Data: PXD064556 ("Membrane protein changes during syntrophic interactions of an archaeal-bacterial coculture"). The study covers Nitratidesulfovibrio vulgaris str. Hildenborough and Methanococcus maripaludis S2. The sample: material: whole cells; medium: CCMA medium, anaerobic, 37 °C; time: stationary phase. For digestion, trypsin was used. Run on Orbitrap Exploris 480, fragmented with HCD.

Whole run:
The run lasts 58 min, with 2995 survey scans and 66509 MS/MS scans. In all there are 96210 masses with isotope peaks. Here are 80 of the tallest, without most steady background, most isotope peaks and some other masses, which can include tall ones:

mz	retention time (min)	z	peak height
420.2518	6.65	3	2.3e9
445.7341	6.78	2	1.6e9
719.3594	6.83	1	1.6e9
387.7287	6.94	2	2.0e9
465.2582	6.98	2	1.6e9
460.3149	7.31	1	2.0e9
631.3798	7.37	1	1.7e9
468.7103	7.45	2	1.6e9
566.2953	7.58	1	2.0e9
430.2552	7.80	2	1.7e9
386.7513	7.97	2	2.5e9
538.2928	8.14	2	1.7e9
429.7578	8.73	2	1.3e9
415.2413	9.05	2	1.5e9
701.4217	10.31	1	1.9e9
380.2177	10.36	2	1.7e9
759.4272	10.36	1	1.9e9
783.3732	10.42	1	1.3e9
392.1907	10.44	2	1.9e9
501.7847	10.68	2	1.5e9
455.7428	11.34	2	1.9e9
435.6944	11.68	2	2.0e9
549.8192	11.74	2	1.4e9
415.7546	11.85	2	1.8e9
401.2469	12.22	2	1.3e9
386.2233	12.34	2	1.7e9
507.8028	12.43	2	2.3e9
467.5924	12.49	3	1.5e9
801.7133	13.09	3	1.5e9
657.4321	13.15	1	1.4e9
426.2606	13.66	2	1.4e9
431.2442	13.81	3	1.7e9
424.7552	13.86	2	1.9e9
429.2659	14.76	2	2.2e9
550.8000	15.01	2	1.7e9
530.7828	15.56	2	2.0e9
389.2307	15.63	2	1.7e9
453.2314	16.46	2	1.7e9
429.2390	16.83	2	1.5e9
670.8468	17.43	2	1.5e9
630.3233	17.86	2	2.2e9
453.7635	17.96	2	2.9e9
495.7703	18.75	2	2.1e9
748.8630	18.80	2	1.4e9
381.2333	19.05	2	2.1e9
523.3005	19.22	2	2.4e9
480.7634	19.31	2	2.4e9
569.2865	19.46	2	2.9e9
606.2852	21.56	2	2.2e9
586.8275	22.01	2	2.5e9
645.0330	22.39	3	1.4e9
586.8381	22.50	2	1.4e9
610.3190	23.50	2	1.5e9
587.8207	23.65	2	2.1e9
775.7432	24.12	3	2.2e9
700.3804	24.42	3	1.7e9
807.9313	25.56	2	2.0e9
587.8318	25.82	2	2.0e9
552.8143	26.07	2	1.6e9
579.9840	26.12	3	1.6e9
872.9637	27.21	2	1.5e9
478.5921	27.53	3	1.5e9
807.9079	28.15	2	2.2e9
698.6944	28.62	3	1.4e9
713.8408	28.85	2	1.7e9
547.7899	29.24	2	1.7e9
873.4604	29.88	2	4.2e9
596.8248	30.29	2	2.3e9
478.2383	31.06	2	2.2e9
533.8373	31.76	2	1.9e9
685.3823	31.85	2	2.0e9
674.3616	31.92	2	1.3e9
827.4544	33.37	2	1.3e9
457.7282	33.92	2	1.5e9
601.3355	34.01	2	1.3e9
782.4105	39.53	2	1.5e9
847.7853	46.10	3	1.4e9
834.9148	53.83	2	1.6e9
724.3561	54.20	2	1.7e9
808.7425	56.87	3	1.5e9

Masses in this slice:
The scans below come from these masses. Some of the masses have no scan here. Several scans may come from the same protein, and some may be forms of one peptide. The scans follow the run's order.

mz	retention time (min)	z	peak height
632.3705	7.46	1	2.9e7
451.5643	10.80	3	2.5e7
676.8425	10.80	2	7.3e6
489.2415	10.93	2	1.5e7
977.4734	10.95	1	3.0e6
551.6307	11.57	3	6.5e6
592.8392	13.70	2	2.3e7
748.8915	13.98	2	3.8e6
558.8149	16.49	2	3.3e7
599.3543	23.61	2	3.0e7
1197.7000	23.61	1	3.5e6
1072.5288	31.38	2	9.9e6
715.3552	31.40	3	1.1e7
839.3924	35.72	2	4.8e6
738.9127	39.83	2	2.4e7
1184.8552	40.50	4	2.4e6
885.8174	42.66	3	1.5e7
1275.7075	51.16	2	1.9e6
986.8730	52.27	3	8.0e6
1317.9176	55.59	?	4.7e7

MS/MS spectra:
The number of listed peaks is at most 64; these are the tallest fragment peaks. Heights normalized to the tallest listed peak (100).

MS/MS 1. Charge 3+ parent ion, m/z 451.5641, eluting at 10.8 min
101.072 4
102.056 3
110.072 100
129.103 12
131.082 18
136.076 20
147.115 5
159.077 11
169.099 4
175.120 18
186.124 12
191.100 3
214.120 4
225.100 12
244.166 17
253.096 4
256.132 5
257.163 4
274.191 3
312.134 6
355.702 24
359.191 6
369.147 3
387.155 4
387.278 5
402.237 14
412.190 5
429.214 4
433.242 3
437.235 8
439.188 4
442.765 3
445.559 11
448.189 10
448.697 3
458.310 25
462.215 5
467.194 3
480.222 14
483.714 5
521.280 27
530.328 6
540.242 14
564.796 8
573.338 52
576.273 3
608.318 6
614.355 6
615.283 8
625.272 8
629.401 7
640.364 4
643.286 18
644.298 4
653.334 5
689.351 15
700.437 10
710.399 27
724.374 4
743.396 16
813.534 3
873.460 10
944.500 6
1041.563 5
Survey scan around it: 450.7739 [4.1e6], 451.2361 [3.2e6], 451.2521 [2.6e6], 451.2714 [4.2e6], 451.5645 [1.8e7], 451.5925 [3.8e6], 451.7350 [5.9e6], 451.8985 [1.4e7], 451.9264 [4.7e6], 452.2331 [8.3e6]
Peptide call: HSSPAYHDALVR [99%]
From: Phosphomannomutase (DVU_0685, Q72E93, Nitratidesulfovibrio vulgaris)
Identified fragments:
m/z 110.072: immonium H
m/z 136.076: immonium Y
m/z 169.099: PA internal
m/z 175.120: y1+
m/z 225.100: b2+
m/z 253.096: HD internal
m/z 256.132: SPA internal
m/z 257.163: y2-NH3+
m/z 274.191: y2+
m/z 312.134: b3+
m/z 355.702: y6++
m/z 387.278: y3+
m/z 437.235: y7++
m/z 439.188: b8-H2O++
m/z 445.559: parent-H2O+++
m/z 448.189: b8++
m/z 458.310: y4+
m/z 462.215: b5-H2O+
m/z 480.222: b5+
m/z 483.714: b9++
m/z 521.280: y9++
m/z 564.796: y10++
m/z 573.338: y5+
m/z 608.318: y11++
m/z 625.272: b6-H2O+
m/z 643.286: b6+
m/z 710.399: y6+
m/z 873.460: y7+
m/z 944.500: y8+
m/z 1041.563: y9+

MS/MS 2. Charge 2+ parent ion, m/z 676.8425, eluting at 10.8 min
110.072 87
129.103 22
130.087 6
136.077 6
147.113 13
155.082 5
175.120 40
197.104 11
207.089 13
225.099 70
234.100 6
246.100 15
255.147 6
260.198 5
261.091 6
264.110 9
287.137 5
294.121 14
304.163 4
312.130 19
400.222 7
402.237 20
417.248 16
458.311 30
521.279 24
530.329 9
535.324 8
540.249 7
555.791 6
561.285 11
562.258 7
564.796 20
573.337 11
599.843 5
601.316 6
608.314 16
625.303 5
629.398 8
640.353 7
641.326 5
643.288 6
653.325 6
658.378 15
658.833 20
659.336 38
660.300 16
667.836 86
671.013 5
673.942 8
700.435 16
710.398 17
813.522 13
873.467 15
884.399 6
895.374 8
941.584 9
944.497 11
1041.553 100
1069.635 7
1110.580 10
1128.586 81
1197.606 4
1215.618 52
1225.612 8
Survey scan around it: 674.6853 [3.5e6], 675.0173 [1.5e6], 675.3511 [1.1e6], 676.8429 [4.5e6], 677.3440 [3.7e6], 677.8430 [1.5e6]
The same neutral mass as scan 1, in a different charge state and at about the same time. The peaks in common include that scan's y5+, y6+, y7+, y8+, y9+, y9++, y10++ and y11++.
Peptide call: HSSPAYHDALVR [99%]
From: Phosphomannomutase (DVU_0685, Q72E93, Nitratidesulfovibrio vulgaris)
Identified fragments:
m/z 110.072: immonium H
m/z 136.077: immonium Y
m/z 175.120: y1+
m/z 197.104: a2+
m/z 207.089: b2-H2O+
m/z 225.099: b2+
m/z 294.121: b3-H2O+
m/z 312.130: b3+
m/z 458.311: y4+
m/z 521.279: y9++
m/z 540.249: b10++
m/z 555.791: y10-H2O++
m/z 564.796: y10++
m/z 573.337: y5+
m/z 608.314: y11++
m/z 643.288: b6+
m/z 667.836: parent-H2O++
m/z 710.398: y6+
m/z 873.467: y7+
m/z 895.374: b8+
m/z 944.497: y8+
m/z 1041.553: y9+
m/z 1110.580: y10-H2O+
m/z 1128.586: y10+
m/z 1197.606: y11-H2O+
m/z 1215.618: y11+

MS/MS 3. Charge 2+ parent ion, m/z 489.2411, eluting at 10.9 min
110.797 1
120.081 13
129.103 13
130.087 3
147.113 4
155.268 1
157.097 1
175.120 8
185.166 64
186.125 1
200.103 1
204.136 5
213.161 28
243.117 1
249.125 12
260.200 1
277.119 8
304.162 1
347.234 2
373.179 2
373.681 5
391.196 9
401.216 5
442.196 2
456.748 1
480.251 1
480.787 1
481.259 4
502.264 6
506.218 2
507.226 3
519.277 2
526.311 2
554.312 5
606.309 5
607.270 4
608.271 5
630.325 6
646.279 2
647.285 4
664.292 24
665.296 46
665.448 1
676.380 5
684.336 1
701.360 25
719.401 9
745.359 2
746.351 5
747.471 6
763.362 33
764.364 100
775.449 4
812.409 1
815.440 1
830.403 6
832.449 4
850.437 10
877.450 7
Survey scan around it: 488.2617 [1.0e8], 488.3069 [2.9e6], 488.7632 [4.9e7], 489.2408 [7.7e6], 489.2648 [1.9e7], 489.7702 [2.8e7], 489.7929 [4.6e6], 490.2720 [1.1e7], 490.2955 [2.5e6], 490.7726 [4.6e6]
Peptide call: FEAQTPER [99%]
From: Phosphomannomutase (DVU_0685, Q72E93, Nitratidesulfovibrio vulgaris)
Identified fragments:
m/z 120.081: immonium F
m/z 175.120: y1+
m/z 249.125: a2+
m/z 277.119: b2+
m/z 304.162: y2+
m/z 401.216: y3+
m/z 502.264: y4+
m/z 630.325: y5+
m/z 684.336: y6-NH3+
m/z 701.360: y6+
m/z 830.403: y7+
Further peaks fit a co-eluting peptide: VIVGTDSER, 2+, precursor 488.26. Ions: b2+ 213.161, y3+ 391.196, y5+ 607.270, y6+ 664.292, y7+ 763.362

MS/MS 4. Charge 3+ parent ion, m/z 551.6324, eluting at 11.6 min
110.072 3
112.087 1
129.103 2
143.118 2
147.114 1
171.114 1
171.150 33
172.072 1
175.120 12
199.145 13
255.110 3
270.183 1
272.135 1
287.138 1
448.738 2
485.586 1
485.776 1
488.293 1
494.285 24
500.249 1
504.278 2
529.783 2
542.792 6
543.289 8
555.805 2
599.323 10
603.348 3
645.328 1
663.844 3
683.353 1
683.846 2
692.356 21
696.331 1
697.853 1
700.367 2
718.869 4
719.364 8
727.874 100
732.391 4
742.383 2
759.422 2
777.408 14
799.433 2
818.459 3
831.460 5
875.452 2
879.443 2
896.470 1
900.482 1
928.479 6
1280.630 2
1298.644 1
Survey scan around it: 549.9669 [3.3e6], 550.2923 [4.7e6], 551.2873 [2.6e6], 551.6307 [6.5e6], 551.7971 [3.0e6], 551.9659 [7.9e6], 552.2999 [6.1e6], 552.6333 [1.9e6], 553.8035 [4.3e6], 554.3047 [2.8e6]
Peptide call: VVAGESTIHGEEIRR [99%]
From: Phosphomannomutase (DVU_0685, Q72E93, Nitratidesulfovibrio vulgaris)
Identified fragments:
m/z 110.072: immonium H
m/z 112.087: immonium R-NH3
m/z 143.118: VA-CO internal
m/z 171.114: VA internal
m/z 171.150: a2+
m/z 175.120: y1+
m/z 199.145: b2+
m/z 270.183: b3+
m/z 448.738: y7++
m/z 485.586: y13+++
m/z 555.805: y9++
m/z 599.323: y10++
m/z 663.844: y11++
m/z 683.353: y12-H2O++
m/z 683.846: y12-NH3++
m/z 692.356: y12++
m/z 718.869: y13-H2O++
m/z 719.364: y13-NH3++
m/z 727.874: y13++
m/z 742.383: y6-NH3+
m/z 777.408: y14++
m/z 879.443: y7-NH3+
m/z 896.470: y7+
Further peaks fit a co-eluting peptide: DRVEVTVER, 2+, precursor 551.80. Ions: b2+ 272.135, b4+ 500.249, y4+ 504.278, y5+ 603.348, b6+ 700.367, y6+ 732.391, b7+ 799.433, y7+ 831.460, b8+ 928.479

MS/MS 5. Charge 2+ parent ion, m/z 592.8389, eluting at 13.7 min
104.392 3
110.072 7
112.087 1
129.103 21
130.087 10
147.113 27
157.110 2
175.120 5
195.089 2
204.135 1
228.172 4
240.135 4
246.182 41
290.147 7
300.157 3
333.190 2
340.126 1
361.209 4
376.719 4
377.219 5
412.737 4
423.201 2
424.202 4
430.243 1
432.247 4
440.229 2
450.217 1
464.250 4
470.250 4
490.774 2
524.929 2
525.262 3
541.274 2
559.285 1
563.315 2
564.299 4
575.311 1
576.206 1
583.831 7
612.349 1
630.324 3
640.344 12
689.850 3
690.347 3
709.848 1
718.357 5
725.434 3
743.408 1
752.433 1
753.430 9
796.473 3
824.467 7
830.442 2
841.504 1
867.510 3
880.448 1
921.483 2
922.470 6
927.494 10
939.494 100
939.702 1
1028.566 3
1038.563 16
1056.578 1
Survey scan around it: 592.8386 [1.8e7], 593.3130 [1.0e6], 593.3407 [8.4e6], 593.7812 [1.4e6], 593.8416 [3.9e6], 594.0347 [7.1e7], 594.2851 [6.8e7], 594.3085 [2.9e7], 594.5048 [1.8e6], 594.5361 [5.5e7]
Peptide call: RPGETVIADVK [99%]
From: Phosphomannomutase (DVU_0685, Q72E93, Nitratidesulfovibrio vulgaris)
Identified fragments:
m/z 112.087: immonium R-NH3
m/z 129.103: y1-H2O+
m/z 130.087: y1-NH3+
m/z 147.113: y1+
m/z 228.172: y2-H2O+
m/z 246.182: y2+
m/z 300.157: IAD internal
m/z 361.209: y3+
m/z 377.219: b7++
m/z 412.737: b8++
m/z 423.201: b4-NH3+
m/z 432.247: y4+
m/z 440.229: b4+
m/z 470.250: b9++
m/z 541.274: b5+
m/z 583.831: parent-H2O++
m/z 612.349: a6+
m/z 640.344: b6+
m/z 725.434: a7+
m/z 753.430: b7+
m/z 796.473: a8+
m/z 824.467: b8+
m/z 921.483: b9-H2O+
m/z 922.470: b9-NH3+
m/z 939.494: b9+
m/z 1028.566: y10+
m/z 1038.563: b10+

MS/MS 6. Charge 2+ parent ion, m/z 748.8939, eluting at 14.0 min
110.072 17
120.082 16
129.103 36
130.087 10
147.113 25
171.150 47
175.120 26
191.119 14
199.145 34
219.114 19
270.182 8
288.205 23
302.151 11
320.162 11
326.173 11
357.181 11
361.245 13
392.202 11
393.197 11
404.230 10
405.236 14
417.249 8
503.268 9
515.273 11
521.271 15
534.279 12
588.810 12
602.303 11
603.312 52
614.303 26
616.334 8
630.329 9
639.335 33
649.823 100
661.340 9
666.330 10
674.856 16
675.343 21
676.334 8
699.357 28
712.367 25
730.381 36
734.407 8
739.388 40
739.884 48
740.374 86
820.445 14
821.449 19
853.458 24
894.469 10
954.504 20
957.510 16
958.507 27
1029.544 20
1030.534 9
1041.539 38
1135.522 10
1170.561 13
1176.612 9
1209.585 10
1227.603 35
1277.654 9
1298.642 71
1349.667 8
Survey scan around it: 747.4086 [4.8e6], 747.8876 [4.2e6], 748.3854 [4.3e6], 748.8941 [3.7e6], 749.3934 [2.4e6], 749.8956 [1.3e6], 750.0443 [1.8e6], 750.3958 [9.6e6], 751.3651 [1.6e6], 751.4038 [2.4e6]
Against scan 4, the neutral mass is about 156.10 Da lighter. Shared peaks include that scan's b2+, b3+ and y1+. Shifted by that mass, divided by the ion's charge: that scan's y7+ to 740.374 (y6+ here), y10++ to 521.271 (y9++ here), y12++ to 614.303 (y11++ here), y13++ to 649.823 (y12++ here), y14++ to 699.357 (y13++ here).
Peptide call: VVAGESTIHGEEIR [99%]
From: Phosphomannomutase (DVU_0685, Q72E93, Nitratidesulfovibrio vulgaris)
Identified fragments:
m/z 110.072: immonium H
m/z 171.150: a2+
m/z 175.120: y1+
m/z 199.145: b2+
m/z 270.182: b3+
m/z 288.205: y2+
m/z 357.181: VAGE internal
m/z 417.249: y3+
m/z 521.271: y9++
m/z 603.312: y5+
m/z 614.303: y11++
m/z 649.823: y12++
m/z 699.357: y13++
m/z 739.884: parent-H2O++
m/z 740.374: y6+
m/z 853.458: y7+
m/z 894.469: b9+
m/z 954.504: y8+
m/z 1041.539: y9+
m/z 1209.585: b12+
m/z 1227.603: y11+
m/z 1298.642: y12+

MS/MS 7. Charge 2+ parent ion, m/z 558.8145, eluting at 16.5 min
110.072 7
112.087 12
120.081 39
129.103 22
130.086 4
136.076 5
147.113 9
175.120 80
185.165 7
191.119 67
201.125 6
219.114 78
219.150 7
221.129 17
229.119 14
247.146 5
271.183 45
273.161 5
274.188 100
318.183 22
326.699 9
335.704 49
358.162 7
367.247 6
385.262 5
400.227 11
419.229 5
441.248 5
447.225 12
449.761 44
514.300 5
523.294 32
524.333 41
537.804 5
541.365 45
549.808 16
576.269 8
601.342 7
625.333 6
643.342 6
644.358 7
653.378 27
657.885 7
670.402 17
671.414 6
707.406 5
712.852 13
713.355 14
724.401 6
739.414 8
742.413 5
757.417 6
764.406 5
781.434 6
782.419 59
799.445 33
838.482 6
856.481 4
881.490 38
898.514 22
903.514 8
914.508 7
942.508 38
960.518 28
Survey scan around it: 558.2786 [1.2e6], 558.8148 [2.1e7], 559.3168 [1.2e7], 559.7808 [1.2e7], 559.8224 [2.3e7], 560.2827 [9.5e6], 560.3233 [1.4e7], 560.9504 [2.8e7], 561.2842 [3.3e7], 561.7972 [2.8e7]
Peptide call: AFVEEPLRR [99%]
From: Phosphomannomutase (DVU_0685, Q72E93, Nitratidesulfovibrio vulgaris)
Identified fragments:
m/z 112.087: immonium R-NH3
m/z 120.081: immonium F
m/z 175.120: y1+
m/z 191.119: a2+
m/z 201.125: VE-CO internal
m/z 219.114: b2+
m/z 219.150: FV-CO internal
m/z 229.119: VE internal
m/z 247.146: FV internal
m/z 271.183: y4++
m/z 318.183: b3+
m/z 326.699: y5-H2O++
m/z 335.704: y5++
m/z 358.162: VEE internal
m/z 367.247: PLR internal
m/z 400.227: y6++
m/z 419.229: a4+
m/z 441.248: y7-NH3++
m/z 447.225: b4+
m/z 449.761: y7++
m/z 523.294: y8++
m/z 524.333: y4-NH3+
m/z 541.365: y4+
m/z 549.808: parent-H2O++
m/z 576.269: b5+
m/z 653.378: y5-NH3+
m/z 670.402: y5+
m/z 781.434: y6-H2O+
m/z 782.419: y6-NH3+
m/z 799.445: y6+
m/z 881.490: y7-NH3+
m/z 898.514: y7+
m/z 914.508: a8+
m/z 942.508: b8+

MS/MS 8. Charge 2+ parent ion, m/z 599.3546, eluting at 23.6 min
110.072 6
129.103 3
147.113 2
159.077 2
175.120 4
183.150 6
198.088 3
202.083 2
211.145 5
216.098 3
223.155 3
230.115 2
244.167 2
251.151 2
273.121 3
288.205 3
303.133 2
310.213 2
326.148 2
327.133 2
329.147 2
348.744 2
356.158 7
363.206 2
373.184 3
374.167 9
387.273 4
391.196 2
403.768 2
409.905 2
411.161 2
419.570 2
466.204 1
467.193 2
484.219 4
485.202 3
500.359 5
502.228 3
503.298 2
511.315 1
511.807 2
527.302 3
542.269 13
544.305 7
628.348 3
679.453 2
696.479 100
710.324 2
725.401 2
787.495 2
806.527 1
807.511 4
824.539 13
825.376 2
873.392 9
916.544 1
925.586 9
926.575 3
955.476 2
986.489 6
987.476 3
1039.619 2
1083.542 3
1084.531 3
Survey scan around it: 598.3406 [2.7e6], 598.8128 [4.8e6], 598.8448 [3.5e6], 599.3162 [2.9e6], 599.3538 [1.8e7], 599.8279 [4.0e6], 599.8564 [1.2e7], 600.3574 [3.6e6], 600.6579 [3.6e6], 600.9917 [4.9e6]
Peptide call: ASNTQPVLVLR [99%]
From: Phosphomannomutase (DVU_0685, Q72E93, Nitratidesulfovibrio vulgaris)
Identified fragments:
m/z 159.077: b2+
m/z 175.120: y1+
m/z 198.088: NT-H2O internal
m/z 202.083: SN internal
m/z 216.098: NT internal
m/z 230.115: TQ internal
m/z 273.121: b3+
m/z 288.205: y2+
m/z 303.133: SNT internal
m/z 310.213: PVL internal
m/z 348.744: y6++
m/z 356.158: b4-H2O+
m/z 374.167: b4+
m/z 387.273: y3+
m/z 484.219: b5-H2O+
m/z 485.202: b5-NH3+
m/z 500.359: y4+
m/z 502.228: b5+
m/z 511.315: y9-H2O++
m/z 511.807: y9-NH3++
m/z 679.453: y6-NH3+
m/z 696.479: y6+
m/z 807.511: y7-NH3+
m/z 824.539: y7+
m/z 925.586: y8+

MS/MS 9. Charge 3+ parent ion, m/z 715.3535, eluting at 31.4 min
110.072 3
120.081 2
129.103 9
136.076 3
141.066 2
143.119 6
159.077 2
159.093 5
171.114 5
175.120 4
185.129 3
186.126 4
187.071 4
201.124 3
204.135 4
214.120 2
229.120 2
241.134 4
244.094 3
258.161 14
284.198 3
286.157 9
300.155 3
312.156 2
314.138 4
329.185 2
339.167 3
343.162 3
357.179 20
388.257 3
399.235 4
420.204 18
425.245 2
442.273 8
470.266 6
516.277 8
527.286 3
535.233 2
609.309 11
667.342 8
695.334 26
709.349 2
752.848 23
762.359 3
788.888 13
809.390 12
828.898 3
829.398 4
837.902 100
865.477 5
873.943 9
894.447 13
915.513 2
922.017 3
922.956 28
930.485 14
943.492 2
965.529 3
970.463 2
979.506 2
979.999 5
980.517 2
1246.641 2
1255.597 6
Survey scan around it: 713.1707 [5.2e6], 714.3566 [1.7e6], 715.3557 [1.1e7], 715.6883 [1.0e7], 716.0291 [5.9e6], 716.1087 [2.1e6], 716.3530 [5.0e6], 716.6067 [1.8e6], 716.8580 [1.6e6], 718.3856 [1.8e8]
Peptide call: ADLGIGLDGDADRLGAVDGMGR [99%]
From: Phosphomannomutase (DVU_0685, Q72E93, Nitratidesulfovibrio vulgaris)
Identified fragments:
m/z 143.119: LG-CO internal
m/z 159.077: a2+
m/z 171.114: LG internal
m/z 175.120: y1+
m/z 187.071: b2+
m/z 201.124: DL-CO internal
m/z 229.120: DL internal
m/z 244.094: GDA internal
m/z 284.198: LGI internal
m/z 300.155: b3+
m/z 329.185: a4+
m/z 339.167: b4-H2O+
m/z 343.162: GLDG internal
m/z 357.179: b4+
m/z 420.204: y4+
m/z 470.266: b5+
m/z 516.277: y10++
m/z 527.286: b6+
m/z 535.233: y5+
m/z 609.309: y12++
m/z 695.334: y14++
m/z 709.349: parent-H2O+++
m/z 752.848: y15++
m/z 762.359: y8+
m/z 809.390: y16++
m/z 828.898: y17-H2O++
m/z 829.398: y17-H2O++ iso1
m/z 837.902: y17++
m/z 894.447: y18++
m/z 922.956: y19++
m/z 979.506: y20++
m/z 979.999: y20++ iso1

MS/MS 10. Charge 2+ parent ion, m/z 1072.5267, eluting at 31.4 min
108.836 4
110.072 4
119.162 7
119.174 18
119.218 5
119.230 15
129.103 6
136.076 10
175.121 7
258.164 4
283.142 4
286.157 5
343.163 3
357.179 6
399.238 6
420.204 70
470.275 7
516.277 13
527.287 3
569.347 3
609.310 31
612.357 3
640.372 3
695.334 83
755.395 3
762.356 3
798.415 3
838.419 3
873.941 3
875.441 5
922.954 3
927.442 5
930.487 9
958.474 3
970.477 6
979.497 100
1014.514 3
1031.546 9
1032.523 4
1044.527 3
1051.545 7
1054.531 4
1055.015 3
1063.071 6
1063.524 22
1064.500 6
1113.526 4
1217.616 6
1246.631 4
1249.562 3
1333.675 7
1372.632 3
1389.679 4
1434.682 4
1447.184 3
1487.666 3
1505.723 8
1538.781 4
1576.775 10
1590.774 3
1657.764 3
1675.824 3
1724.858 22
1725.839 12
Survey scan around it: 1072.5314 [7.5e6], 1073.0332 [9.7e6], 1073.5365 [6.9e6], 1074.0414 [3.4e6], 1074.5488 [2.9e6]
Same neutral mass as scan 9, at another charge and at about the same time. Recurring here: scan 9's b6+, y1+, y4+, y8+, y12++, y14++, y19++ and y20++.
Peptide call: ADLGIGLDGDADRLGAVDGMGR [99%]
From: Phosphomannomutase (DVU_0685, Q72E93, Nitratidesulfovibrio vulgaris)
Identified fragments:
m/z 175.121: y1+
m/z 343.163: GLDG internal
m/z 357.179: b4+
m/z 420.204: y4+
m/z 527.287: b6+
m/z 609.310: y12++
m/z 640.372: b7+
m/z 695.334: y14++
m/z 755.395: b8+
m/z 762.356: y8+
m/z 875.441: y9+
m/z 922.954: y19++
m/z 927.442: b10+
m/z 970.477: y20-H2O++
m/z 979.497: y20++
m/z 1014.514: y10-NH3+
m/z 1031.546: y10+
m/z 1063.524: parent-H2O++
m/z 1113.526: b12+
m/z 1217.616: y12+
m/z 1372.632: y14-NH3+
m/z 1389.679: y14+
m/z 1487.666: y15-NH3+
m/z 1657.764: y17-NH3+
m/z 1724.858: b18+

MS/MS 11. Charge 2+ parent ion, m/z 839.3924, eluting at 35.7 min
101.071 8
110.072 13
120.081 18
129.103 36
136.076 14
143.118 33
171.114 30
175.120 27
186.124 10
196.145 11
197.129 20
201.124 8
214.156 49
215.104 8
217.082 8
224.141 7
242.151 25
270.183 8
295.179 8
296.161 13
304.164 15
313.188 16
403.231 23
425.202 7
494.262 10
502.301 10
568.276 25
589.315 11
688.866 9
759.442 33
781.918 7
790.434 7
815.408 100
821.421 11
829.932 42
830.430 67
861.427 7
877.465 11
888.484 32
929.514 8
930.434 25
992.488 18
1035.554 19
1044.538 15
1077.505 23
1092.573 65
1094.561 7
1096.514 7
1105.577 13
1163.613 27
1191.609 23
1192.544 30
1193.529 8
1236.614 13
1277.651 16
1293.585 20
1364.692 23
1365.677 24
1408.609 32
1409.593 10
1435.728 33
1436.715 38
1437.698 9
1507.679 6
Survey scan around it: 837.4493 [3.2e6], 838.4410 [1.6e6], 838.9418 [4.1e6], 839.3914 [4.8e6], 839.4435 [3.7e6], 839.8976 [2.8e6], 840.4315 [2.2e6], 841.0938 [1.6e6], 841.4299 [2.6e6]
Peptide call: GIVDTDFDPEWVER [99%]
From: Phosphomannomutase (DVU_0685, Q72E93, Nitratidesulfovibrio vulgaris)
Identified fragments:
m/z 120.081: immonium F
m/z 143.118: a2+
m/z 171.114: b2+
m/z 175.120: y1+
m/z 270.183: b3+
m/z 304.164: y2+
m/z 403.231: y3+
m/z 589.315: y4+
m/z 815.408: y6+
m/z 930.434: y7+
m/z 1077.505: y8+
m/z 1192.544: y9+
m/z 1293.585: y10+
m/z 1408.609: y11+
m/z 1507.679: y12+
Further peaks fit a co-eluting peptide: QIASNAGFEGSIVVER, 2+, precursor 838.94. Ions: b2+ 242.151, b3+ 313.188, y4+ 502.301, y7+ 759.442, y8+ 888.484, y9+ 1035.554, y10+ 1092.573, y11+ 1163.613, y12+ 1277.651, y13+ 1364.692, y14+ 1435.728

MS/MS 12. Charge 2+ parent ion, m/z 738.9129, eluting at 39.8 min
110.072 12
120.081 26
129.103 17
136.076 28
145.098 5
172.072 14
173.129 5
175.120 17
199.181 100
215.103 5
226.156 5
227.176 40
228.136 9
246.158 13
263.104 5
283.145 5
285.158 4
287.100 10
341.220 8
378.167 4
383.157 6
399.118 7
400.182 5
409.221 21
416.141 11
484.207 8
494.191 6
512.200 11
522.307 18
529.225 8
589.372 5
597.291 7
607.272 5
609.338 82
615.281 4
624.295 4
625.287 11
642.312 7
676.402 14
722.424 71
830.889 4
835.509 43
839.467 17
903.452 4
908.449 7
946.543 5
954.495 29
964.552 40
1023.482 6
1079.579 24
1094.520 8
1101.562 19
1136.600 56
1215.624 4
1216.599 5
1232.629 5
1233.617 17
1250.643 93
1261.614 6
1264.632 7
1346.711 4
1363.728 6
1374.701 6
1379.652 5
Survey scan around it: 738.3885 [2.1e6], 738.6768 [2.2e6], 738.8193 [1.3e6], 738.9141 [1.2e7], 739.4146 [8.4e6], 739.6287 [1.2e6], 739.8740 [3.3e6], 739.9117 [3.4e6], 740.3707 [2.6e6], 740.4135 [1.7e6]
Peptide call: LLNGDELLSLYAR [99%]
From: Phosphomannomutase (DVU_0685, Q72E93, Nitratidesulfovibrio vulgaris)
Identified fragments:
m/z 136.076: immonium Y
m/z 172.072: NG internal
m/z 175.120: y1+
m/z 199.181: a2+
m/z 227.176: b2+
m/z 228.136: LN internal
m/z 246.158: y2+
m/z 285.158: LNG internal
m/z 287.100: NGD internal
m/z 341.220: b3+
m/z 400.182: LNGD internal
m/z 409.221: y3+
m/z 416.141: NGDE internal
m/z 522.307: y4+
m/z 609.338: y5+
m/z 625.287: b6-NH3+
m/z 642.312: b6+
m/z 722.424: y6+
m/z 835.509: y7+
m/z 946.543: y8-H2O+
m/z 964.552: y8+
m/z 1079.579: y9+
m/z 1136.600: y10+
m/z 1232.629: y11-H2O+
m/z 1233.617: y11-NH3+
m/z 1250.643: y11+
m/z 1346.711: y12-NH3+
m/z 1363.728: y12+
Further peaks fit a co-eluting peptide: VDYFDYSSLLTR, 2+, precursor 739.87. Ions: b2+ 215.103, b3+ 378.167, y5+ 589.372, y6+ 676.402, y7+ 839.467, y8+ 954.495, y9+ 1101.562, y10+ 1264.632, y11+ 1379.652

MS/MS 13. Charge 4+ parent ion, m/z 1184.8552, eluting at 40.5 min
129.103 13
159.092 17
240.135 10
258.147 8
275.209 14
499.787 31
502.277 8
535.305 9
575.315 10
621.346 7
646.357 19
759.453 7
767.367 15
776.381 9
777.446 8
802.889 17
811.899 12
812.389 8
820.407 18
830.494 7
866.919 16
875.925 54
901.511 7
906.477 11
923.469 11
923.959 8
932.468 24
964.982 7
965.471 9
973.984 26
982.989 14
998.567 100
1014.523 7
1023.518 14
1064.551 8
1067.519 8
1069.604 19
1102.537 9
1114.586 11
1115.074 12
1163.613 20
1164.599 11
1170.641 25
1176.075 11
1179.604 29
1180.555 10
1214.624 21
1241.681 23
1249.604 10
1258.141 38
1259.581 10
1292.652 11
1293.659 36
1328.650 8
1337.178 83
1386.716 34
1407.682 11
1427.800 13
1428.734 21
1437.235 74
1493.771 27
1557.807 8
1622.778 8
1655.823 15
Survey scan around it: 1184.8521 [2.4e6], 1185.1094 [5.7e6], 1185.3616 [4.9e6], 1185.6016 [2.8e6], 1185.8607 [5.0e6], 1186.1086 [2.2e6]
Peptide call: no reliable match

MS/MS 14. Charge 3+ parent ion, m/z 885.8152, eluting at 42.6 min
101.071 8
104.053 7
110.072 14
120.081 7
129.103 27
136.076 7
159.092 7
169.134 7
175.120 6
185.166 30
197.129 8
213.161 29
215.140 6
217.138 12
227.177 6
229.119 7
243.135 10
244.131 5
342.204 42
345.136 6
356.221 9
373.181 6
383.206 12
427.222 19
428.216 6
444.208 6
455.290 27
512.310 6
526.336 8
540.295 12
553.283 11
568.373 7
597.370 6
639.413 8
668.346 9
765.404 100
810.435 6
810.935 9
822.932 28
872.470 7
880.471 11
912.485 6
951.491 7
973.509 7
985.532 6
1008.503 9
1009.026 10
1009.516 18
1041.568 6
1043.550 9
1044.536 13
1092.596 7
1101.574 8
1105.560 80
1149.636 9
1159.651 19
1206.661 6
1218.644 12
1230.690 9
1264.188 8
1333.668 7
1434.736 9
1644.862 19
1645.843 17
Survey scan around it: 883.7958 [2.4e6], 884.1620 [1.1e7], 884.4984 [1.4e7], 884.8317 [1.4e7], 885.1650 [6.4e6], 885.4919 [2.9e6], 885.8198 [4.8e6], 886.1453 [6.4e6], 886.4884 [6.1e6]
Peptide call: LVELLAASDVPLTDLPGWPPSHATR [99%]
From: Phosphomannomutase (DVU_0685, Q72E93, Nitratidesulfovibrio vulgaris)
Identified fragments:
m/z 110.072: immonium H
m/z 159.092: immonium W
m/z 169.134: VP-CO internal
m/z 175.120: y1+
m/z 185.166: a2+
m/z 197.129: VP internal
m/z 213.161: b2+
m/z 215.140: LT internal
m/z 227.177: LL internal
m/z 229.119: VE internal
m/z 243.135: EL internal
m/z 342.204: b3+
m/z 356.221: ELL internal
m/z 383.206: y7++
m/z 427.222: PLTD internal
m/z 455.290: b4+
m/z 553.283: y10++
m/z 568.373: b5+
m/z 639.413: b6+
m/z 668.346: y6+
m/z 765.404: y7+
m/z 822.932: y15++
m/z 872.470: y16++
m/z 951.491: y8+
m/z 1008.503: y9+
m/z 1009.026: y19++
m/z 1044.536: y20++
m/z 1105.560: y10+
m/z 1218.644: y11+
m/z 1333.668: y12+
m/z 1644.862: y15+

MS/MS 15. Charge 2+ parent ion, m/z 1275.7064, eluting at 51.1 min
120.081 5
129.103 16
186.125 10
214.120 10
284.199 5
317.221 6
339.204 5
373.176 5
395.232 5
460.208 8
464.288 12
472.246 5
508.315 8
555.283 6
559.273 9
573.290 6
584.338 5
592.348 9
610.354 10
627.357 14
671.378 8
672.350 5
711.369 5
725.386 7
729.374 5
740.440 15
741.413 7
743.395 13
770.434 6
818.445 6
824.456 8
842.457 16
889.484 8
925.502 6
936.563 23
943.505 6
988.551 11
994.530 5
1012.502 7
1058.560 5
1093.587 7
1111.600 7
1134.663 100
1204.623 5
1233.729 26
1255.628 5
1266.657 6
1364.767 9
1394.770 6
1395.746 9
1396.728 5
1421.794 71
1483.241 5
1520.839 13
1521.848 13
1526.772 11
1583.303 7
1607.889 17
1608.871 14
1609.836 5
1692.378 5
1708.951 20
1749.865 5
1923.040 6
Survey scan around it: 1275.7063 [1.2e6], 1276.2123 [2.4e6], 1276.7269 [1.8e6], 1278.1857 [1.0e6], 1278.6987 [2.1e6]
Peptide call: GLLSTGVDVTSVGMVPTPVLYFAVK [99%]
From: Phosphomannomutase (DVU_0685, Q72E93, Nitratidesulfovibrio vulgaris)
Identified fragments:
m/z 120.081: immonium F
m/z 129.103: y1-H2O+
m/z 284.199: b3+
m/z 317.221: y3+
m/z 373.176: TGVD internal
m/z 395.232: VPTP internal
m/z 464.288: y4+
m/z 508.315: PTPVL internal
m/z 610.354: b7-H2O+
m/z 627.357: y5+
m/z 671.378: PTPVLY internal
m/z 725.386: b8-H2O+
m/z 740.440: y6+
m/z 743.395: b8+
m/z 824.456: b9-H2O+
m/z 842.457: b9+
m/z 925.502: b10-H2O+
m/z 936.563: y8+
m/z 943.505: b10+
m/z 1111.600: b12-H2O+
m/z 1134.663: y10+
m/z 1233.729: y11+
m/z 1364.767: y12+
m/z 1421.794: y13+
m/z 1520.839: y14+
m/z 1521.848: y14+ iso1
m/z 1607.889: y15+
m/z 1708.951: y16+
m/z 1923.040: y18+

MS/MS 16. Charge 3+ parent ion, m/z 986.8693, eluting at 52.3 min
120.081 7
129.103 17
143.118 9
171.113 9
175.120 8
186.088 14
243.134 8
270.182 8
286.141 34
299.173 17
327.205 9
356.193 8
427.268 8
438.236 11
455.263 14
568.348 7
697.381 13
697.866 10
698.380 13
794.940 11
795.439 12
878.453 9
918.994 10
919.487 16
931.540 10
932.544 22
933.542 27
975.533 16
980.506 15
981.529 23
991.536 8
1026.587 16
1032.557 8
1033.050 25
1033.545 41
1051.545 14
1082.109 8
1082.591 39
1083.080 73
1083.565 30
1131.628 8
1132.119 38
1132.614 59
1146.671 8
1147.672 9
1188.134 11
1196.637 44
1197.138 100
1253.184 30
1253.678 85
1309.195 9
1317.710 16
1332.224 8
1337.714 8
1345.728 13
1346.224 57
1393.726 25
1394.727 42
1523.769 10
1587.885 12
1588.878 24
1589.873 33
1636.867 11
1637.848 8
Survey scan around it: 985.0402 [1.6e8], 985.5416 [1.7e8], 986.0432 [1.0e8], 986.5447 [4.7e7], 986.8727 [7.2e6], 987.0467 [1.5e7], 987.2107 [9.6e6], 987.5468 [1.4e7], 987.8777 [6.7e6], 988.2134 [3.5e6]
Peptide call: LGAVDGRGRLLNGDELLSLYAREMLAR [80%]
From: a variant or close relative of Phosphomannomutase (DVU_0685, Q72E93, Nitratidesulfovibrio vulgaris), if the peptide is right
Identified fragments:
m/z 143.118: a2+
m/z 171.113: b2+
m/z 175.120: y1+
m/z 438.236: b5-H2O+
m/z 697.866: b14++
m/z 918.994: b18++
m/z 975.533: b19++
m/z 1083.565: b21-H2O++
m/z 1394.727: b14+
m/z 1523.769: b15+
m/z 1636.867: b16+

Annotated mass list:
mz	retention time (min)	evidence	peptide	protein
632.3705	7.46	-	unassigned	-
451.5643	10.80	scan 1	HSSPAYHDALVR	Phosphomannomutase (Q72E93)
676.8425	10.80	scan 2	HSSPAYHDALVR	Phosphomannomutase (Q72E93)
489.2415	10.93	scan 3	FEAQTPER	Phosphomannomutase (Q72E93)
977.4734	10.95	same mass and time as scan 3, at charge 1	FEAQTPER	Phosphomannomutase (Q72E93)
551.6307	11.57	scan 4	VVAGESTIHGEEIRR	Phosphomannomutase (Q72E93)
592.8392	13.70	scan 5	RPGETVIADVK	Phosphomannomutase (Q72E93)
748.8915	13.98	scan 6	VVAGESTIHGEEIR	Phosphomannomutase (Q72E93)
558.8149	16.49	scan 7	AFVEEPLRR	Phosphomannomutase (Q72E93)
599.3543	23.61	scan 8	ASNTQPVLVLR	Phosphomannomutase (Q72E93)
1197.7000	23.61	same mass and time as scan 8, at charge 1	ASNTQPVLVLR	Phosphomannomutase (Q72E93)
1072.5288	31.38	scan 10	ADLGIGLDGDADRLGAVDGMGR	Phosphomannomutase (Q72E93)
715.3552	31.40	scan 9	ADLGIGLDGDADRLGAVDGMGR	Phosphomannomutase (Q72E93)
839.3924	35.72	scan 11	GIVDTDFDPEWVER	Phosphomannomutase (Q72E93)
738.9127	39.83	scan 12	LLNGDELLSLYAR	Phosphomannomutase (Q72E93)
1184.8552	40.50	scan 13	unassigned	-
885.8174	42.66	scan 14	LVELLAASDVPLTDLPGWPPSHATR	Phosphomannomutase (Q72E93)
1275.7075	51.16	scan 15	GLLSTGVDVTSVGMVPTPVLYFAVK	Phosphomannomutase (Q72E93)
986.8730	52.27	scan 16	LGAVDGRGRLLNGDELLSLYAREMLAR (uncertain)	a variant or close relative of Phosphomannomutase (Q72E93), if the peptide is right
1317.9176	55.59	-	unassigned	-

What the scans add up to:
- Scans 1, 2, 3, 4, 5, 6, 7, 8, 9, 10, 11, 12, 14 and 15: 12 peptides of Phosphomannomutase (DVU_0685, Q72E93, Nitratidesulfovibrio vulgaris). These scans cover residues 16-29, 54-90, 114-128, 230-264, 270-280, 344-368, 415-433 and 439-447 of its 453 residues. Scan 16 may belong here too.